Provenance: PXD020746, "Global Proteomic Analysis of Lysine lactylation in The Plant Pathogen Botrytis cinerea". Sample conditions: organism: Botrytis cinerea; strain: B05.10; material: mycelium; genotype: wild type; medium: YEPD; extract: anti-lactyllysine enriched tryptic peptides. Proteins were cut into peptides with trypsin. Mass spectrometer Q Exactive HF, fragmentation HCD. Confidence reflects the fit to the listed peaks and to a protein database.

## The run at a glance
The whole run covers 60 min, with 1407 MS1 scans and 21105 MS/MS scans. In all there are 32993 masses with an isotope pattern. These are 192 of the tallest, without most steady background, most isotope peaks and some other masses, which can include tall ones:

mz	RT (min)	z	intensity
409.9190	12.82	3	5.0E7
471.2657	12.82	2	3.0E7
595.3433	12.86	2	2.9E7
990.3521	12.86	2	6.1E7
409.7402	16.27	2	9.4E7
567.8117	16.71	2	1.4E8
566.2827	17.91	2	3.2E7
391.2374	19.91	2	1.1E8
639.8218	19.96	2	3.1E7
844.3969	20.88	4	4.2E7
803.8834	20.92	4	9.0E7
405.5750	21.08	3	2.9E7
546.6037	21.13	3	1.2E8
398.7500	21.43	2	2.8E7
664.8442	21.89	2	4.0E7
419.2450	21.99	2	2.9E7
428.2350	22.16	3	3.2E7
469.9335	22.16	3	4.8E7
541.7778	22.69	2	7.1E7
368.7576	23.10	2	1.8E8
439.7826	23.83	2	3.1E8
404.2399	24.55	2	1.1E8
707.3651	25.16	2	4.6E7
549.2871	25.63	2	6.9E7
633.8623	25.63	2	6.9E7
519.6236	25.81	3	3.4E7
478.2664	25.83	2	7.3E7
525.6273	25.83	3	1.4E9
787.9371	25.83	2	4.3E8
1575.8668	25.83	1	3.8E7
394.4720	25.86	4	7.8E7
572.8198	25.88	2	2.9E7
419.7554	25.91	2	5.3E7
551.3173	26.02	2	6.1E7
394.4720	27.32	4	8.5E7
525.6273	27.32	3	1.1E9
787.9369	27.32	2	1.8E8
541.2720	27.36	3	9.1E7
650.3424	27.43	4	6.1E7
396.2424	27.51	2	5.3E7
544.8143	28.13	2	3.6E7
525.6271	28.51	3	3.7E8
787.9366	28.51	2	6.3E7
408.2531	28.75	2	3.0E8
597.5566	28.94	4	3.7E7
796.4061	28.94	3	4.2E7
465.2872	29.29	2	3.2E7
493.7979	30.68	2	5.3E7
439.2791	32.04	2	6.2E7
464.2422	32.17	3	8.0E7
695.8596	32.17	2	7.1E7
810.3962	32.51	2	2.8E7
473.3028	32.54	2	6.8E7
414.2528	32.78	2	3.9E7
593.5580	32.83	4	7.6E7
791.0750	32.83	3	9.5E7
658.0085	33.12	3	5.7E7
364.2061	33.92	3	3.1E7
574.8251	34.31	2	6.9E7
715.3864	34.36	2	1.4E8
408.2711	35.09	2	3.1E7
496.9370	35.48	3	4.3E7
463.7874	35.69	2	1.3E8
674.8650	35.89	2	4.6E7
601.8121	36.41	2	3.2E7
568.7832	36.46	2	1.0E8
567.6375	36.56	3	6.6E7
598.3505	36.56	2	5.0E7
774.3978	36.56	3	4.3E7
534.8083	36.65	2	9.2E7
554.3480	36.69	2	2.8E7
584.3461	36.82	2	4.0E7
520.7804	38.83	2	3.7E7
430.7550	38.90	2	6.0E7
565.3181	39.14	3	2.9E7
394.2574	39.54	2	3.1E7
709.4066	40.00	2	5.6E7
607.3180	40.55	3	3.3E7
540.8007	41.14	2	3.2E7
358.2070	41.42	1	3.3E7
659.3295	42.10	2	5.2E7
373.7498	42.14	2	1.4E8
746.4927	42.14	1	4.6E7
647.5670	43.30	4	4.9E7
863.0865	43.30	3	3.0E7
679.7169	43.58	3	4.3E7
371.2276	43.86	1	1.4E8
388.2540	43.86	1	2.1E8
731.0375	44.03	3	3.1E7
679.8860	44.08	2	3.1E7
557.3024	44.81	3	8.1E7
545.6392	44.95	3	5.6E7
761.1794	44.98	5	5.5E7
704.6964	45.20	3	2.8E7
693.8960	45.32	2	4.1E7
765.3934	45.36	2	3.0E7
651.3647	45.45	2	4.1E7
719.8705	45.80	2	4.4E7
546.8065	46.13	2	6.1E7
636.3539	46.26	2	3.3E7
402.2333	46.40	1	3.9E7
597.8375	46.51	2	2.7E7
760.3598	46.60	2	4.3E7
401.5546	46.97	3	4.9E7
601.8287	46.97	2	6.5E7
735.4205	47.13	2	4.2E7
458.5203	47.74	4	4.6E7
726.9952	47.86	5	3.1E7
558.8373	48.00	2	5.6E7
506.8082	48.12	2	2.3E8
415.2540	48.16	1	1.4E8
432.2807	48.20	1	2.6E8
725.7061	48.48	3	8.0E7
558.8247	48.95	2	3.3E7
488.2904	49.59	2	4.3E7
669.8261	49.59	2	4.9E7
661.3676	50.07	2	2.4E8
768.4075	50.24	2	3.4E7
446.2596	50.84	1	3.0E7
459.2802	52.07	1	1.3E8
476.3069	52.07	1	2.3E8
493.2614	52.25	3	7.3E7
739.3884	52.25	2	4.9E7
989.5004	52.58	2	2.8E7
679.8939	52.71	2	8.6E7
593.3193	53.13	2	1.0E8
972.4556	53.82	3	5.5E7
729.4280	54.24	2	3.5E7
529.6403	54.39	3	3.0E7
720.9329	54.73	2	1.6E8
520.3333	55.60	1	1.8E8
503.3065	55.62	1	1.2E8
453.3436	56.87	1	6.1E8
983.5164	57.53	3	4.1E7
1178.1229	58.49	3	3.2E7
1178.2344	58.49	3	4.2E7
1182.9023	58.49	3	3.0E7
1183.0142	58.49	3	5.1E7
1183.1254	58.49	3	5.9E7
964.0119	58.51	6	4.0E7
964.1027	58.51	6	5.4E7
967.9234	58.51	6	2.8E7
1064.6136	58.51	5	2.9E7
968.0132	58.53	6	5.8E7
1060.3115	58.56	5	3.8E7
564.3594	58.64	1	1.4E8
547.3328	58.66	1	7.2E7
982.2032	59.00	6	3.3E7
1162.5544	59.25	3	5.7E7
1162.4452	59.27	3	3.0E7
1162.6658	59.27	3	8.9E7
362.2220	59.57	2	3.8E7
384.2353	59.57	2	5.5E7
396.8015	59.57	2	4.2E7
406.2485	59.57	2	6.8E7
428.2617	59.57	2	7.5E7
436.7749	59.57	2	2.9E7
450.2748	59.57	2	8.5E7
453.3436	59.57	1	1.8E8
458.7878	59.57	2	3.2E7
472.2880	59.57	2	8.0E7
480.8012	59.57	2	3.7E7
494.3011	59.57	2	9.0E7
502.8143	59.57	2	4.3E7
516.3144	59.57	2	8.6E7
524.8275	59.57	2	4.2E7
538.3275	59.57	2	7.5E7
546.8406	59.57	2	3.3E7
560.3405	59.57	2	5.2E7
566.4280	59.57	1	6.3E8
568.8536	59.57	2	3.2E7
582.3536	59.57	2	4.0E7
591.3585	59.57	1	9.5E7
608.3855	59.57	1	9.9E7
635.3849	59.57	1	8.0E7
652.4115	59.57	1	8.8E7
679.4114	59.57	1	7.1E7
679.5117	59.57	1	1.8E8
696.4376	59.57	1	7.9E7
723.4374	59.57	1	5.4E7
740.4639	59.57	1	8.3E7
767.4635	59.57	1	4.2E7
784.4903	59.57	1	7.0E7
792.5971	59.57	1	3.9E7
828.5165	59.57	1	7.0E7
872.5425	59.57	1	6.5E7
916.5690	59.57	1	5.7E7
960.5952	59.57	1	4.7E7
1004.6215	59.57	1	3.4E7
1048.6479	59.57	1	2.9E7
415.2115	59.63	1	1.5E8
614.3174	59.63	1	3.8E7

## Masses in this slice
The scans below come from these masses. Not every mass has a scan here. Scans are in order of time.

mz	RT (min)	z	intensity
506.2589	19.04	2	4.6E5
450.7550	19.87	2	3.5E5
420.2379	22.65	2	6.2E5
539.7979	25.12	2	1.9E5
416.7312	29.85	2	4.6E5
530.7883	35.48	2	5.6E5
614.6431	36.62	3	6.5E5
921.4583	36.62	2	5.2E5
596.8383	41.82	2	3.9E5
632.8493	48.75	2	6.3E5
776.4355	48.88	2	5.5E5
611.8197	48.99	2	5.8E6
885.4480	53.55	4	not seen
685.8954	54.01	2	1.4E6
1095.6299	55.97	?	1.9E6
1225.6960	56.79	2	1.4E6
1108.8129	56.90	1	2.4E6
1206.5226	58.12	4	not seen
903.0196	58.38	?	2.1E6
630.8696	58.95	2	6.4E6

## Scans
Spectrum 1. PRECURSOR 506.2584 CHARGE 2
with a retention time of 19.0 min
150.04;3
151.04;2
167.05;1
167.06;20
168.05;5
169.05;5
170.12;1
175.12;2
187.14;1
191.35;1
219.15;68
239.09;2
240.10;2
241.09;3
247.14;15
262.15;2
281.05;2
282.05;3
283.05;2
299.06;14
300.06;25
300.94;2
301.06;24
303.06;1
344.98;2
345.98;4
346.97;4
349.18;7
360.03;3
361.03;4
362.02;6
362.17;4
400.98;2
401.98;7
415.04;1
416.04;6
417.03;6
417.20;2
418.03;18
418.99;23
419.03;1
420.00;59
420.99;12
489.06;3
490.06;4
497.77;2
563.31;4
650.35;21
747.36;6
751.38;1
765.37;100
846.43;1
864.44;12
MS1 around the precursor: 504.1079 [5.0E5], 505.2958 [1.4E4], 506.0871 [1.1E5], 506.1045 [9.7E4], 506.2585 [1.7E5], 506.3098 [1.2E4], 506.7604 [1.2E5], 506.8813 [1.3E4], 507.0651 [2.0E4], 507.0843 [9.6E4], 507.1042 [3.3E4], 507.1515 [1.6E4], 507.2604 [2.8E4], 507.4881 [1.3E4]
Best hit: FVDSK(hib)SSR
Confidence in the match: strong
Annotation: 175.12 y1, 262.15 y2, 349.18 y3, 563.31 y4, 650.35 y5, 765.37 y6, 864.44 y7, 247.14 b2, 362.17 b3, 747.36 y6-H2O, 846.43 y7-H2O, 219.15 a2, 417.20 internal DSK(hib)

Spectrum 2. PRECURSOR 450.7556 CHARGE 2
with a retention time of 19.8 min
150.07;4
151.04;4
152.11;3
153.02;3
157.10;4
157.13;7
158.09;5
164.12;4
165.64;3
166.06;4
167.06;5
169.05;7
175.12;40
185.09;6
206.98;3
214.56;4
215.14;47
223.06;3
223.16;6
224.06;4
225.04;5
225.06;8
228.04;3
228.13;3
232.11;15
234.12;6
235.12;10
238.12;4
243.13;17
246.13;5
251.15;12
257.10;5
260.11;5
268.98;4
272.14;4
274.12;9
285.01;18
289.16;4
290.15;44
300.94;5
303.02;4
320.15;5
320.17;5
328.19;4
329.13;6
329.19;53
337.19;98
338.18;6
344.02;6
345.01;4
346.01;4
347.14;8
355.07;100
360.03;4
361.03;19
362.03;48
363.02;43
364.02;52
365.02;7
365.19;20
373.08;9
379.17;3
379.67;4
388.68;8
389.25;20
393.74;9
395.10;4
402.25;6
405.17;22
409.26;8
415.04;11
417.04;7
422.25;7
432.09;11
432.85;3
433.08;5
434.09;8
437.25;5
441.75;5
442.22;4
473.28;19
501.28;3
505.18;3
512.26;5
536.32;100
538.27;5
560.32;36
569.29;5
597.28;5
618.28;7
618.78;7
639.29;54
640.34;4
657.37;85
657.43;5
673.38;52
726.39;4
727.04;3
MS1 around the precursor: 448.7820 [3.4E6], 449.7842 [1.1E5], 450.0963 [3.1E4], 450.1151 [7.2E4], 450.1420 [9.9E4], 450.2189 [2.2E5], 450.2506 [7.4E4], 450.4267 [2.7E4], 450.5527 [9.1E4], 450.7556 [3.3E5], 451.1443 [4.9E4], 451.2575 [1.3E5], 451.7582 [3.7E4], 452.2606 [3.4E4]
Best hit: GGLHFK(hib)R
Confidence in the match: strong
Annotation: 175.12 y1, 389.25 y2, 536.32 y3, 673.38 y4, 337.19 y4²⁺, 393.74 y5²⁺, 422.25 y6²⁺, 228.13 b3, 365.19 b4, 512.26 b5, 726.39 b6, 158.09 y1-NH3, 441.75 precursor-H2O²⁺

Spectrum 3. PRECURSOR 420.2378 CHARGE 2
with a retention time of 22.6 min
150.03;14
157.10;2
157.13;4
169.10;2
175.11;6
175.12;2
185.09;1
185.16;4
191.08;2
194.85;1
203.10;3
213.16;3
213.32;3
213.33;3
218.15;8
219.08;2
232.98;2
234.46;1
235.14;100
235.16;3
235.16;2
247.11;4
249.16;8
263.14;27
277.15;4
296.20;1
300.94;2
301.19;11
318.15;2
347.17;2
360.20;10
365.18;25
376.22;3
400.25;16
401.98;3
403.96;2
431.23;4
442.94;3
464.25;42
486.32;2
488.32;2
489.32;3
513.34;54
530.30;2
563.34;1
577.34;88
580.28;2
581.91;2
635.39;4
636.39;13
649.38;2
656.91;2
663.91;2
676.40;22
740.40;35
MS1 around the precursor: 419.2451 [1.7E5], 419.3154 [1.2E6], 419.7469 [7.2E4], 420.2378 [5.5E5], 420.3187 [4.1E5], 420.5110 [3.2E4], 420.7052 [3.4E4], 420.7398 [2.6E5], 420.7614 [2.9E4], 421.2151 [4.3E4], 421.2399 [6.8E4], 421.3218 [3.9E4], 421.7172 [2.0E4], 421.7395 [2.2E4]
Best hit: VYIVM(ox)AK
Confidence in the match: moderate
Annotation: 218.15 y2, 365.18 y3, 464.25 y4, 577.34 y5, 740.40 y6, 263.14 b2, 376.22 b3, 301.19 y3-CH4SO, 347.17 y3-H2O, 400.25 y4-CH4SO, 513.34 y5-CH4SO, 676.40 y6-CH4SO, 235.14 a2, 185.16 internal IV-CO, 191.08 internal M(ox)A-CO, 213.16 internal IV, 219.08 internal M(ox)A, 247.11 internal VM(ox), 249.16 internal YI-CO, 277.15 internal YI, 318.15 internal VM(ox)A, 360.20 internal IVM(ox), 431.23 internal IVM(ox)A

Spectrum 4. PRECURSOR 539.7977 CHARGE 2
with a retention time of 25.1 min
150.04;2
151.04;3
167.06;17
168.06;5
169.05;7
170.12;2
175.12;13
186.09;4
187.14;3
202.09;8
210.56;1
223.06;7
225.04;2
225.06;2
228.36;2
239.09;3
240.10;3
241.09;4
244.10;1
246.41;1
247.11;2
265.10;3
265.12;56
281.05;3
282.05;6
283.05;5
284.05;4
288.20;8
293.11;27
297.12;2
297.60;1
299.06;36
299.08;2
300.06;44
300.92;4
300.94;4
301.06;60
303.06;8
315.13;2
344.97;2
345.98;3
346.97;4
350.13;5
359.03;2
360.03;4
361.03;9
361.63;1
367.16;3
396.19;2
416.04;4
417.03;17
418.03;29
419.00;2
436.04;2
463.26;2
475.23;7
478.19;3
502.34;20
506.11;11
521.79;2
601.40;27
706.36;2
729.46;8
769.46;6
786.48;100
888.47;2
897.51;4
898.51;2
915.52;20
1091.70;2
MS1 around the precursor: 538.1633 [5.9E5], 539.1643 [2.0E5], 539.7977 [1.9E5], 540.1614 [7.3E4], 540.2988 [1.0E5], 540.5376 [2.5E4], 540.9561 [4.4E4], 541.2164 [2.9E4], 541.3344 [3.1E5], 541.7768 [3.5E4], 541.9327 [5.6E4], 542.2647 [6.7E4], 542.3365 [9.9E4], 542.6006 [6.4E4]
Best hit: YEGQVK(hib)IR
Confidence in the match: strong
Annotation: 175.12 y1, 288.20 y2, 502.34 y3, 601.40 y4, 729.46 y5, 786.48 y6, 915.52 y7, 293.11 b2, 350.13 b3, 478.19 b4, 769.46 y6-NH3, 897.51 y7-H2O, 898.51 y7-NH3, 265.12 a2, 186.09 internal GQ, 297.12 internal EGQ-H2O, 315.13 internal EGQ

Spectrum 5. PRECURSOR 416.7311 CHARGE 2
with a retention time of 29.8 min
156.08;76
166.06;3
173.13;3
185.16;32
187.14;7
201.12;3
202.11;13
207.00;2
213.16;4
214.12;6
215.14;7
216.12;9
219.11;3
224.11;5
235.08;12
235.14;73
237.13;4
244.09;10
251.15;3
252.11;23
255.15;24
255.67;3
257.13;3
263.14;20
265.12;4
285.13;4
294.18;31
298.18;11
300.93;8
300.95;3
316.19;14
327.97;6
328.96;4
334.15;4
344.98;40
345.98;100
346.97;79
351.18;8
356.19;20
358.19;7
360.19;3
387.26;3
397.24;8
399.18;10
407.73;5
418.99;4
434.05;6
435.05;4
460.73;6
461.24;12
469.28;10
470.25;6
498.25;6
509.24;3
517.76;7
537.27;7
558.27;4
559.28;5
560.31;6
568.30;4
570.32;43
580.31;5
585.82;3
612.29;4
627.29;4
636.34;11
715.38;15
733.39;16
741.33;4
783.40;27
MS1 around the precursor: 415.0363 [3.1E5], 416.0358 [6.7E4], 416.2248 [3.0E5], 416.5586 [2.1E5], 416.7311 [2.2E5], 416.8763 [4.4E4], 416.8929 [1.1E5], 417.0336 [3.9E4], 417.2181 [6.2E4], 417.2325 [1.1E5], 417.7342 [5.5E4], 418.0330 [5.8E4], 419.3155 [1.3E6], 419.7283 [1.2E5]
Best hit: VYTLTVH
Confidence in the match: very strong
Annotation: 156.08 y1, 255.15 y2, 356.19 y3, 469.28 y4, 235.14 y4²⁺, 570.32 y5, 733.39 y6, 263.14 b2, 237.13 y2-H2O, 715.38 y6-H2O, 358.19 y6-H2O²⁺, 560.31 b5-H2O, 407.73 precursor-H2O²⁺, 298.18 internal TLT-H2O, 316.19 internal TLT

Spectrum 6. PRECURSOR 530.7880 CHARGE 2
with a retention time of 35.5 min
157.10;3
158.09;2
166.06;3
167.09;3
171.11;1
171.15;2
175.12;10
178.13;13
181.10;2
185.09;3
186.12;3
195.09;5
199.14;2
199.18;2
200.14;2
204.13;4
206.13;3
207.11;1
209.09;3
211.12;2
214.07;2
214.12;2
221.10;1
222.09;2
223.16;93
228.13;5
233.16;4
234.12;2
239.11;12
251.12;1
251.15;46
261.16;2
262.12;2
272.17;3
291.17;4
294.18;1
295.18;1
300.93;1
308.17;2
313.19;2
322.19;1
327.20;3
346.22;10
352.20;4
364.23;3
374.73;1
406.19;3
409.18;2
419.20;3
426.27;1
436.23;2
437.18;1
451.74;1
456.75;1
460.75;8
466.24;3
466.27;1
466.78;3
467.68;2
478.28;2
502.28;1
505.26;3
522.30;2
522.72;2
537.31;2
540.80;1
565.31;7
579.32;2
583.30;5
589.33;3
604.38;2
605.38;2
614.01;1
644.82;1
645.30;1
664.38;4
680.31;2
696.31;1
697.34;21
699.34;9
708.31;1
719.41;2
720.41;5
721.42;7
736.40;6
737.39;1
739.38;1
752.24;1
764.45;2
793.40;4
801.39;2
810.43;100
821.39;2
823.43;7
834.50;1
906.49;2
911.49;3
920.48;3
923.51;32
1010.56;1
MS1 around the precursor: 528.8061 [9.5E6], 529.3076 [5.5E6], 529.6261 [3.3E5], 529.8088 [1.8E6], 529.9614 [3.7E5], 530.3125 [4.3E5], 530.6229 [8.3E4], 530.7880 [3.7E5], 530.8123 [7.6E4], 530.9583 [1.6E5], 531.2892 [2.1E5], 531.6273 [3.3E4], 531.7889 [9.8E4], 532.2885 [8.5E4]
Best hit: HIINFNFR
Confidence in the match: very strong
Annotation: 175.12 y1, 322.19 y2, 436.23 y3, 583.30 y4, 697.34 y5, 810.43 y6, 923.51 y7, 251.15 b2, 364.23 b3, 478.28 b4, 739.38 b6, 158.09 y1-NH3, 419.20 y3-NH3, 680.31 y5-NH3, 793.40 y6-NH3, 906.49 y7-NH3, 346.22 b3-H2O, 223.16 a2, 200.14 internal IN-CO, 228.13 internal IN, 234.12 internal NF-CO, 262.12 internal NF, 409.18 internal FNF

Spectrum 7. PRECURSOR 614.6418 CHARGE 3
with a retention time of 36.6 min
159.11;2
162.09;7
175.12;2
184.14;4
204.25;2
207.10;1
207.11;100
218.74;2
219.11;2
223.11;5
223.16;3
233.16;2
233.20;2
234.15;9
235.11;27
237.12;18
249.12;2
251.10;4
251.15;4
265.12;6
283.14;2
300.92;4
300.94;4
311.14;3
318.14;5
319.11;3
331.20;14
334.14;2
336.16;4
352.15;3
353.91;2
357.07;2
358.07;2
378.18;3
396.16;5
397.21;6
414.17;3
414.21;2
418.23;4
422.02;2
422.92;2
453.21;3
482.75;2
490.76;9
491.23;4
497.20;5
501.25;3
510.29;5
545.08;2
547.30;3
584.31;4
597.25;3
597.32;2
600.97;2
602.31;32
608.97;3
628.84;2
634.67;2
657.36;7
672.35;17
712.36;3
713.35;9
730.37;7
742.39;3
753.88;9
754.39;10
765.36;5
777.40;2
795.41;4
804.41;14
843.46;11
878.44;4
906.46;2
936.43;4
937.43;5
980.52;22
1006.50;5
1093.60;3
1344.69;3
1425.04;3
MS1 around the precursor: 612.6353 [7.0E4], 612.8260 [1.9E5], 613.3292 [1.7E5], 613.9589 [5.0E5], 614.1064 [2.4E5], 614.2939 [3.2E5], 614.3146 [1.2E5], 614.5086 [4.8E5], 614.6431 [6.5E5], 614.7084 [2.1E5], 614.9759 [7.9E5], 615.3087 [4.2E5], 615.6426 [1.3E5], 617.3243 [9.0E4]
Best hit: SFTYSYIHIQPSSPSK
Confidence in the match: very strong
Annotation: 234.15 y2, 331.20 y3, 418.23 y4, 602.31 y6, 730.37 y7, 843.46 y8, 980.52 y9, 490.76 y9²⁺, 1093.60 y10, 547.30 y10²⁺, 628.84 y11²⁺, 672.35 y12²⁺, 753.88 y13²⁺, 804.41 y14²⁺, 235.11 b2, 336.16 b3, 584.31 y6-H2O, 712.36 y7-H2O, 713.35 y7-NH3, 795.41 y14-H2O²⁺, 318.14 b3-H2O, 491.23 b8-H2O²⁺, 207.11 a2, 223.11 internal YS-CO, 223.16 internal IH-CO, 237.12 internal TY-CO, 249.12 internal FT, 251.10 internal YS, 251.15 internal IH, 265.12 internal TY, 334.14 internal TYS-H2O, 352.15 internal TYS, 396.16 internal YSY-H2O, 414.17 internal YSY, 414.21 internal YIH, 501.25 internal SYIH, 754.39 y13²⁺ M+1

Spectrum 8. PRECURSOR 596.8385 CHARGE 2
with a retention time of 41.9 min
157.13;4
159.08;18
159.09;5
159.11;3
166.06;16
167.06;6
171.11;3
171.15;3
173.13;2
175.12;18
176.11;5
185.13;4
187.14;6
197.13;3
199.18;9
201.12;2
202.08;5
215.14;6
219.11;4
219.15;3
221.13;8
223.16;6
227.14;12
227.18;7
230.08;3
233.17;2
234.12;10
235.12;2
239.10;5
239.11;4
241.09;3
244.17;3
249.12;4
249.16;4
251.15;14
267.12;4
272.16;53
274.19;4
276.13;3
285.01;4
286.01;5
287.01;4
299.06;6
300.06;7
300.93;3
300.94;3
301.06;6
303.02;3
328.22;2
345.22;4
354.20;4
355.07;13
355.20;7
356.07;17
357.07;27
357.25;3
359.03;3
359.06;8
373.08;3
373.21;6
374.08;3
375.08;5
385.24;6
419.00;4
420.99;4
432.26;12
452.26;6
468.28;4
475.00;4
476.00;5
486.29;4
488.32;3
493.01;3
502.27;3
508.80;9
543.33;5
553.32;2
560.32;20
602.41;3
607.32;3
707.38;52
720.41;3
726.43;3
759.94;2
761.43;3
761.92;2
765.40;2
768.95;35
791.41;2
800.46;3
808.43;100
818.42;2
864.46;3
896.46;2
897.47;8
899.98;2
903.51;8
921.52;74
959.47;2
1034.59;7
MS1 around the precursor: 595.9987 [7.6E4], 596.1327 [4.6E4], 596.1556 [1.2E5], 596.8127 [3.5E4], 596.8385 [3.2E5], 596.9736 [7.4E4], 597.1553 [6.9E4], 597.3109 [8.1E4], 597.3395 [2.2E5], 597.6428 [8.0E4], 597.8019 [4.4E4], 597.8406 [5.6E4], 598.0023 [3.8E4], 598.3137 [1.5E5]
Best hit: SAILTFQSAVR
Confidence in the match: very strong
Annotation: 175.12 y1, 274.19 y2, 345.22 y3, 432.26 y4, 560.32 y5, 707.38 y6, 354.20 y6²⁺, 808.43 y7, 921.52 y8, 1034.59 y9, 553.32 y10²⁺, 159.08 b2, 272.16 b3, 385.24 b4, 486.29 b5, 791.41 y7-NH3, 903.51 y8-H2O, 452.26 y8-H2O²⁺, 508.80 y9-H2O²⁺, 468.28 b5-H2O, 244.17 a3, 357.25 a4, 157.13 internal AI-CO, 171.11 internal AV, 185.13 internal AI, 187.14 internal LT-CO, 197.13 internal LT-H2O, 199.18 internal IL-CO, 215.14 internal LT, 221.13 internal TF-CO, 227.18 internal IL, 249.12 internal TF, 276.13 internal FQ, 328.22 internal ILT

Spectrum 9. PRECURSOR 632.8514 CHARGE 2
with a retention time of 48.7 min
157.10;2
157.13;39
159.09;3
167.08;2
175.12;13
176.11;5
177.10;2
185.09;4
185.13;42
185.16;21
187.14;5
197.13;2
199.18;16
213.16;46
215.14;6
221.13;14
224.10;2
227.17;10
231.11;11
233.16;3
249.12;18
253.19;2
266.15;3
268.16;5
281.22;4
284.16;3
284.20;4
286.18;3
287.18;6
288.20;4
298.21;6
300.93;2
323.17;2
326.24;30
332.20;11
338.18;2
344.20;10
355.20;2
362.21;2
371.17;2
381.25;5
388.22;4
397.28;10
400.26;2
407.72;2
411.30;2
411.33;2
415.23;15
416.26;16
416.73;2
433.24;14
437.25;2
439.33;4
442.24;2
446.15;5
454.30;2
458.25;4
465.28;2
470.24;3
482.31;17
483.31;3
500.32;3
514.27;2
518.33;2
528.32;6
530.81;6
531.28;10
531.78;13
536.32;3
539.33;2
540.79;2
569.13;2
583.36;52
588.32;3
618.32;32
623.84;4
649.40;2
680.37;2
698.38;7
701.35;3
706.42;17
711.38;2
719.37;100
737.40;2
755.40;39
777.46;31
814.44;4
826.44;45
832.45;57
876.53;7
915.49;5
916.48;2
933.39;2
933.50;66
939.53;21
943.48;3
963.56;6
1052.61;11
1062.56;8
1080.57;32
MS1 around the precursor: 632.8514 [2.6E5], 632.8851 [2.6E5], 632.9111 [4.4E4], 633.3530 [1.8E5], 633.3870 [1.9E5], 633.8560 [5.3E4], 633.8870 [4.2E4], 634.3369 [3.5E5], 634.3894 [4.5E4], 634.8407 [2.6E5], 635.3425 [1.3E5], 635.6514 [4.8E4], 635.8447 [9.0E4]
Best hit: ALFTLTSDQLR
Confidence in the match: very strong
Annotation: 175.12 y1, 288.20 y2, 416.26 y3, 531.28 y4, 618.32 y5, 719.37 y6, 832.45 y7, 416.73 y7²⁺, 933.50 y8, 1080.57 y9, 540.79 y9²⁺, 185.13 b2, 332.20 b3, 433.24 b4, 701.35 y6-H2O, 814.44 y7-H2O, 407.72 y7-H2O²⁺, 915.49 y8-H2O, 916.48 y8-NH3, 458.25 y8-H2O²⁺, 1062.56 y9-H2O, 531.78 y9-H2O²⁺, 588.32 y10-H2O²⁺, 415.23 b4-H2O, 528.32 b5-H2O, 157.13 a2, 623.84 precursor-H2O²⁺, 187.14 internal TL-CO, 197.13 internal TL-H2O, 215.14 internal TL, 221.13 internal FT-CO, 231.11 internal FT-H2O, 249.12 internal FT, 344.20 internal LFT-H2O, 362.21 internal LFT

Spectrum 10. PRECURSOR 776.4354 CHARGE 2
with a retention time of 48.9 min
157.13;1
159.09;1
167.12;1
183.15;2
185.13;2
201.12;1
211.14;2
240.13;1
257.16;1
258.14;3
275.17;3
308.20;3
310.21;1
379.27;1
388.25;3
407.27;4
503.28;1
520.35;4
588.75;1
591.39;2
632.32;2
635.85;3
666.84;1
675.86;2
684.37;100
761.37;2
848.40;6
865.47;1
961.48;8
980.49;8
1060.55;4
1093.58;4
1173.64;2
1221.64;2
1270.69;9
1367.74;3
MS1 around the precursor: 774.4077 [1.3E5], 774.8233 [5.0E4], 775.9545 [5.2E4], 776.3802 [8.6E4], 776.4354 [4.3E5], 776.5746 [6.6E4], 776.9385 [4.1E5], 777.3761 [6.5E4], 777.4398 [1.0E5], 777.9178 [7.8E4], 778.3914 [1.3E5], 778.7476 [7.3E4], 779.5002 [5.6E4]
Best hit: LAPPLVISEEDIQK
Confidence in the match: very strong
Annotation: 275.17 y2, 388.25 y3, 503.28 y4, 632.32 y5, 761.37 y6, 848.40 y7, 961.48 y8, 1060.55 y9, 1173.64 y10, 1270.69 y11, 635.85 y11²⁺, 1367.74 y12, 684.37 y12²⁺, 185.13 b2, 591.39 b6, 257.16 y2-H2O, 258.14 y2-NH3, 675.86 y12-NH3²⁺, 167.12 b2-H2O, 157.13 a2, 183.15 internal PL-CO, 201.12 internal IS, 211.14 internal PL, 308.20 internal PPL, 310.21 internal PLV, 407.27 internal PPLV, 520.35 internal PPLVI

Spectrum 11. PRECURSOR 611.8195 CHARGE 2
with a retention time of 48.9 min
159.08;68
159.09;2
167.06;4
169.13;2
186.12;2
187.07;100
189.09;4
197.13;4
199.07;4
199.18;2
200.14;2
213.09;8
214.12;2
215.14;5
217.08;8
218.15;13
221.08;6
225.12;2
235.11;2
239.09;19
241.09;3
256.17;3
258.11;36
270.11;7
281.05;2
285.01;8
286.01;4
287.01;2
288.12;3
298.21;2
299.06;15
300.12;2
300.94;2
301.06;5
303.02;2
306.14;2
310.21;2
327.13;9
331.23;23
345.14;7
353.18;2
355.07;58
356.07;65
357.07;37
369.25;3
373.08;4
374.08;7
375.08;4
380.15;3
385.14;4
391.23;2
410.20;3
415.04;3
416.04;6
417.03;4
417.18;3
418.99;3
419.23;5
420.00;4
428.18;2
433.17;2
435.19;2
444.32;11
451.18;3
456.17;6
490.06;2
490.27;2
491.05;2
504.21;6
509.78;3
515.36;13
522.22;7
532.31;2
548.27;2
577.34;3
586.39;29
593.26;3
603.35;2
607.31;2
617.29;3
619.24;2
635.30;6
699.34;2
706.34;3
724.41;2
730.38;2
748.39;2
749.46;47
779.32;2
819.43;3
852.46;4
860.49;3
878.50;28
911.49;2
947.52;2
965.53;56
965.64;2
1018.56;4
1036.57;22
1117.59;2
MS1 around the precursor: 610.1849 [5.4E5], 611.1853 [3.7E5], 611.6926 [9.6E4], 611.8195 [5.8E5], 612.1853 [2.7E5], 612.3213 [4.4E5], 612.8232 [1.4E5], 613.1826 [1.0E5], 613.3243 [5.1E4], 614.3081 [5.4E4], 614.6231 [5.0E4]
Best hit: DAASEYAAILAK
Confidence in the match: very strong
Annotation: 218.15 y2, 331.23 y3, 444.32 y4, 515.36 y5, 586.39 y6, 749.46 y7, 878.50 y8, 965.53 y9, 1036.57 y10, 187.07 b2, 258.11 b3, 345.14 b4, 779.32 b8, 200.14 y2-H2O, 860.49 y8-H2O, 947.52 y9-H2O, 1018.56 y10-H2O, 509.78 y10-H2O²⁺, 327.13 b4-H2O, 456.17 b5-H2O, 619.24 b6-H2O, 159.08 a2, 189.09 internal SE-CO, 199.07 internal SE-H2O, 217.08 internal SE, 235.11 internal YA, 256.17 internal AAI, 270.11 internal ASE-H2O, 288.12 internal ASE, 298.21 internal AIL, 306.14 internal YAA, 369.25 internal AAIL, 380.15 internal SEY, 419.23 internal YAAI, 435.19 internal EYAA, 451.18 internal ASEY

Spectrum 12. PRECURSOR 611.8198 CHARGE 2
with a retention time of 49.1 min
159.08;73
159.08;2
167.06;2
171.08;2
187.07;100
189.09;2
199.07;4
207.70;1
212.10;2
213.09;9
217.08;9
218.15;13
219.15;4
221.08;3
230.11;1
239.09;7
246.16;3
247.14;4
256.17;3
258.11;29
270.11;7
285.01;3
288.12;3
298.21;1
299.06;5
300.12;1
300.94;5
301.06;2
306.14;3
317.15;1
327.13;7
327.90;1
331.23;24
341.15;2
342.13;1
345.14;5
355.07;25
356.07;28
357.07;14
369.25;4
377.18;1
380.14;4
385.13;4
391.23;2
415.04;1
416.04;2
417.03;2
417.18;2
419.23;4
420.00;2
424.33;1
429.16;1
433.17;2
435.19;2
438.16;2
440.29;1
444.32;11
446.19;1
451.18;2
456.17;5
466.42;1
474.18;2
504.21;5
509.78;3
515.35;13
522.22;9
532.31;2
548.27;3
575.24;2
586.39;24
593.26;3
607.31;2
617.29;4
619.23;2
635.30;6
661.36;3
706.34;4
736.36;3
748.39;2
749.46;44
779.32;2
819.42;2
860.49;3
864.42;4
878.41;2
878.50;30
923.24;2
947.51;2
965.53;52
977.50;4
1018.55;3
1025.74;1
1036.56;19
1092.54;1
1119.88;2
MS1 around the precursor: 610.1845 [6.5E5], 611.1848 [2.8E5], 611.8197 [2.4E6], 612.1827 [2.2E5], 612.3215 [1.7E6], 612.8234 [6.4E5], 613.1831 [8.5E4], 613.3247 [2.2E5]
The same precursor as scan 11 and at about the same time. Recurring here: scan 11's y3, y4, y5, y6, y7, y8, y9 and y10.
Best hit: DAASEYAAILAK
Confidence in the match: very strong
Annotation: 218.15 y2, 331.23 y3, 444.32 y4, 515.35 y5, 586.39 y6, 749.46 y7, 878.50 y8, 965.53 y9, 1036.56 y10, 187.07 b2, 258.11 b3, 345.14 b4, 474.18 b5, 779.32 b8, 860.49 y8-H2O, 947.51 y9-H2O, 1018.55 y10-H2O, 509.78 y10-H2O²⁺, 327.13 b4-H2O, 456.17 b5-H2O, 619.23 b6-H2O, 159.08 a2, 230.11 a3, 317.15 a4, 446.19 a5, 189.09 internal SE-CO, 199.07 internal SE-H2O, 217.08 internal SE, 256.17 internal AAI, 270.11 internal ASE-H2O, 288.12 internal ASE, 298.21 internal AIL, 306.14 internal YAA, 369.25 internal AAIL, 380.14 internal SEY, 419.23 internal YAAI, 435.19 internal EYAA, 451.18 internal ASEY

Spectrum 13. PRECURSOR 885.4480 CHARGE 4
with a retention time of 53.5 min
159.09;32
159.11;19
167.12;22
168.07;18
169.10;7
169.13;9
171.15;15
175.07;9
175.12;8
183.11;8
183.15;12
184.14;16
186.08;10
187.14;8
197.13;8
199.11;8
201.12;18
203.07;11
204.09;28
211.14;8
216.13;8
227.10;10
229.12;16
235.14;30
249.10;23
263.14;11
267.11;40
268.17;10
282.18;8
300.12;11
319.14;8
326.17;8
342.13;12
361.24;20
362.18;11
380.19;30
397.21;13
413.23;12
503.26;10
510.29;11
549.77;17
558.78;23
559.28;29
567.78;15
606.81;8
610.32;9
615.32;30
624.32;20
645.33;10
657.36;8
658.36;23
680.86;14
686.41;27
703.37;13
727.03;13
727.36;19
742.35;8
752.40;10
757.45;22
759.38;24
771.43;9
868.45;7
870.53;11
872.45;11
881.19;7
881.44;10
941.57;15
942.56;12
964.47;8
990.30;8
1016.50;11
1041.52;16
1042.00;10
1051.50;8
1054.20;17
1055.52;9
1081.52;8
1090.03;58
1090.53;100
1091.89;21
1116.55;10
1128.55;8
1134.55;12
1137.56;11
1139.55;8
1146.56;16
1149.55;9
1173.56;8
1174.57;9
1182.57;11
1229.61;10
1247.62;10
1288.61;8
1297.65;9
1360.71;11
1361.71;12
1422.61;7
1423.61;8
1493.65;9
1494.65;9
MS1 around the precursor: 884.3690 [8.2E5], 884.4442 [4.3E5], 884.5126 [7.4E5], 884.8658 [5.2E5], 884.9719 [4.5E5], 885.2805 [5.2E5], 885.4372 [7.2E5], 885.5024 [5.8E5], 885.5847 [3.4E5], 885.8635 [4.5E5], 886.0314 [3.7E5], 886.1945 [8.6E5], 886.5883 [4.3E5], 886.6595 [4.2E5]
Best hit: EHLISQTHSTIIPSYSSWFDMHAIAPVEK(hib)K
Confidence in the match: very weak
Competing matches: EHLISQTHSTIIPSYSSWFDMHAIAPVEKK(hib) (very weak)
The doubt is over which residue is modified.
Annotation (best match): 361.24 y2, 686.41 y5, 757.45 y6, 870.53 y7, 941.57 y8, 1041.52 y17²⁺, 1090.03 y18²⁺, 727.03 y18³⁺, 1146.56 y19²⁺, 267.11 b2, 380.19 b3, 1134.55 b10, 567.78 b10²⁺, 1247.62 b11, 624.32 b11²⁺, 1360.71 b12, 680.86 b12²⁺, 1081.52 y18-NH3²⁺, 1137.56 y19-H2O²⁺, 249.10 b2-H2O, 362.18 b3-H2O, 1116.55 b10-H2O, 558.78 b10-H2O²⁺, 1229.61 b11-H2O, 615.32 b11-H2O²⁺, 881.19 precursor-NH3⁴⁺, 268.17 internal APV, 282.18 internal IAP, 326.17 internal PVE, 397.21 internal APVE, 159.09 imm. W, 559.28 b10-H2O²⁺ M+1, 727.36 y18³⁺ M+1, 881.44 precursor-NH3⁴⁺ M+1, 1090.53 y18²⁺ M+1, 1361.71 b12 M+1

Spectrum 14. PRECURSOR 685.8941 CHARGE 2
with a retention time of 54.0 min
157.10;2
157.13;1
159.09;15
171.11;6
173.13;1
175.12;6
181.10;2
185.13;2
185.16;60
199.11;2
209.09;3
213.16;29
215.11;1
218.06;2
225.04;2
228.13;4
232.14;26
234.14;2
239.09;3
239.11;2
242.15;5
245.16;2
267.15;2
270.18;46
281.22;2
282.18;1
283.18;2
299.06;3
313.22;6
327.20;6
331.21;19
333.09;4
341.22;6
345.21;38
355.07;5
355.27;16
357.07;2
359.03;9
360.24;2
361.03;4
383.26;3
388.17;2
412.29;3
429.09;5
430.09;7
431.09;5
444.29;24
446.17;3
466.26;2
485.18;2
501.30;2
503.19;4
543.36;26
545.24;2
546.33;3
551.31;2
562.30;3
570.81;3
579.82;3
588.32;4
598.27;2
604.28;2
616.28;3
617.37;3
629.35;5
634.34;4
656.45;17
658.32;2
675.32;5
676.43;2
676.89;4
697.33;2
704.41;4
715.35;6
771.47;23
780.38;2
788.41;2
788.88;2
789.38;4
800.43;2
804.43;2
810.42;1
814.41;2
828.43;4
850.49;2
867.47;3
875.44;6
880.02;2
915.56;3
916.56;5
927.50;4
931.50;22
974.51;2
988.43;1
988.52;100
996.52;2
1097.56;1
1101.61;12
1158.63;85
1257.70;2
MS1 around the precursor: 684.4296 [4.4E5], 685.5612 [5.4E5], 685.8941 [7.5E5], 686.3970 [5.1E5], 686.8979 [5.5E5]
Best hit: LVGLGC(cam)DIVIVGR
Confidence in the match: very strong
Annotation: 175.12 y1, 232.14 y2, 331.21 y3, 444.29 y4, 543.36 y5, 656.45 y6, 771.47 y7, 931.50 y8, 466.26 y8²⁺, 988.52 y9, 1101.61 y10, 551.31 y10²⁺, 1158.63 y11, 579.82 y11²⁺, 1257.70 y12, 629.35 y12²⁺, 213.16 b2, 270.18 b3, 383.26 b4, 715.35 b7, 828.43 b8, 927.50 b9, 215.11 y2-NH3, 570.81 y11-H2O²⁺, 697.33 b7-H2O, 810.42 b8-H2O, 185.16 a2, 355.27 a4, 800.43 a8, 676.89 precursor-H2O²⁺, 157.10 internal VG, 171.11 internal GL, 218.06 internal GC(cam), 228.13 internal GLG, 327.20 internal VGLG, 333.09 internal GC(cam)D, 388.17 internal GLGC(cam), 446.17 internal LGC(cam)D

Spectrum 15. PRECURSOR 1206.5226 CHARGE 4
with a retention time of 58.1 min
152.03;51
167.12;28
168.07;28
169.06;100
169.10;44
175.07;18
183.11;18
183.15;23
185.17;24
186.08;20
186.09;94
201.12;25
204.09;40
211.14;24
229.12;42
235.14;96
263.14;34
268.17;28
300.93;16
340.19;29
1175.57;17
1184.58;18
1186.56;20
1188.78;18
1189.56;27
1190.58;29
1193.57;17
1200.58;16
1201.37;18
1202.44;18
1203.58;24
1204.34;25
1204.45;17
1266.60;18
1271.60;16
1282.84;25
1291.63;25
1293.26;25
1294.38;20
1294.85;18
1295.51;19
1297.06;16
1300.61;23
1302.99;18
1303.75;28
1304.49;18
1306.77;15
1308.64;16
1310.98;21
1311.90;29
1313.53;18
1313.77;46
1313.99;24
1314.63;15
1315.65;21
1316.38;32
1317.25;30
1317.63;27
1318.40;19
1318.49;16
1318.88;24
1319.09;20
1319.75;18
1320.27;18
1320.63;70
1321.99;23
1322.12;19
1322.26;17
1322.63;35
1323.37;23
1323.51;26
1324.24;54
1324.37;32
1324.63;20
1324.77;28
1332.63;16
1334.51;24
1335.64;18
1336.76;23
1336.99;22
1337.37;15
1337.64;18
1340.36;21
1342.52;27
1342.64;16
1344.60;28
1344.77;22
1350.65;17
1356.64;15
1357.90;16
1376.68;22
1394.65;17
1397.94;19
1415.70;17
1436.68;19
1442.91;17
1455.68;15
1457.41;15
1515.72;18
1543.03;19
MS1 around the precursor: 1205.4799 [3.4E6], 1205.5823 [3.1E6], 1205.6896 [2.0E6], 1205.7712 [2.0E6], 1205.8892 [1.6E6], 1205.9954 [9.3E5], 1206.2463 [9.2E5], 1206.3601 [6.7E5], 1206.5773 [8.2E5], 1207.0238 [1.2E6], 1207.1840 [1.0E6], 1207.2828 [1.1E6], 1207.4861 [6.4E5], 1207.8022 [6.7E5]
Best hit: not identified

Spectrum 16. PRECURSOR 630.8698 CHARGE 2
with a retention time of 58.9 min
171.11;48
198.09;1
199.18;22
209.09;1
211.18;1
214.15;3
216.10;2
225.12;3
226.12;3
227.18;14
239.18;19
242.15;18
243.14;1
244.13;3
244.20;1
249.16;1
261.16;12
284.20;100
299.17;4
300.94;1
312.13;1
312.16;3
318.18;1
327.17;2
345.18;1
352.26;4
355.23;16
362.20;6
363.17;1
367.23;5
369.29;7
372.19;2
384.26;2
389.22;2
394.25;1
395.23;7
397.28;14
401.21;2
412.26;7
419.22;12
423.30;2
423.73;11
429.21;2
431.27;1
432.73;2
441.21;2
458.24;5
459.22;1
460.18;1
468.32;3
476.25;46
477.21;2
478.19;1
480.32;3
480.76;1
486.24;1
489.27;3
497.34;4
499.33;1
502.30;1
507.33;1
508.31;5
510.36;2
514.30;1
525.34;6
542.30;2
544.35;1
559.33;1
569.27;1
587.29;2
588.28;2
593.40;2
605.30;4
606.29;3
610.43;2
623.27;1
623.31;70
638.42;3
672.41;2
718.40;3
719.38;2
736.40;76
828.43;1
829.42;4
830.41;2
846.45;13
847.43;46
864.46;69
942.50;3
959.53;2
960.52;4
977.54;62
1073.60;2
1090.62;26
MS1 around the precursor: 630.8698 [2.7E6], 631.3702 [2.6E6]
Best hit: GLLLQLFGGTNK
Confidence in the match: weak
Competing matches: GILLQLFGGTNK (weak)
Leucine and isoleucine cannot be told apart here.
Annotation (best match): 261.16 y2, 362.20 y3, 419.22 y4, 476.25 y5, 623.31 y6, 312.16 y6²⁺, 736.40 y7, 864.46 y8, 432.73 y8²⁺, 977.54 y9, 489.27 y9²⁺, 1090.62 y10, 171.11 b2, 284.20 b3, 397.28 b4, 525.34 b5, 638.42 b6, 243.14 y2-H2O, 244.13 y2-NH3, 345.18 y3-NH3, 401.21 y4-H2O, 458.24 y5-H2O, 459.22 y5-NH3, 605.30 y6-H2O, 606.29 y6-NH3, 719.38 y7-NH3, 846.45 y8-H2O, 847.43 y8-NH3, 423.73 y8-H2O²⁺, 959.53 y9-H2O, 960.52 y9-NH3, 480.76 y9-NH3²⁺, 1073.60 y10-NH3, 507.33 b5-H2O, 508.31 b5-NH3, 369.29 a4, 497.34 a5, 610.43 a6, 198.09 internal TN-H2O, 199.18 internal LL-CO, 214.15 internal LQ-CO, 216.10 internal TN, 227.18 internal LL, 242.15 internal LQ, 318.18 internal LFG, 355.23 internal LLQ, 363.17 internal FGGT, 389.22 internal QLF, 468.32 internal LLLQ, 502.30 internal LQLF

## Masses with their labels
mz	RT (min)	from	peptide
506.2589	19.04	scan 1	FVDSK(hib)SSR
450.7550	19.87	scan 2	GGLHFK(hib)R
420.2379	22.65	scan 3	VYIVM(ox)AK (uncertain)
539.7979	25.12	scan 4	YEGQVK(hib)IR
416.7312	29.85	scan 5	VYTLTVH
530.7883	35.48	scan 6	HIINFNFR
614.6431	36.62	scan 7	SFTYSYIHIQPSSPSK
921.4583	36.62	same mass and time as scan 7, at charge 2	SFTYSYIHIQPSSPSK
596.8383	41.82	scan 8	SAILTFQSAVR
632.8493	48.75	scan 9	ALFTLTSDQLR
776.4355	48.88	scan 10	LAPPLVISEEDIQK
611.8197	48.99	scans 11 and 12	DAASEYAAILAK
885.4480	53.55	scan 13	EHLISQTHSTIIPSYSSWFDMHAIAPVEK(hib)K (only a guess)
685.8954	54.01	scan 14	LVGLGC(cam)DIVIVGR
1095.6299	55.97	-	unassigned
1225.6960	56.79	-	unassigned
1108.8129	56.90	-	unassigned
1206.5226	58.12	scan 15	unassigned
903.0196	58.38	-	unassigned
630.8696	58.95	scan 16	GLLLQLFGGTNK (I or L uncertain)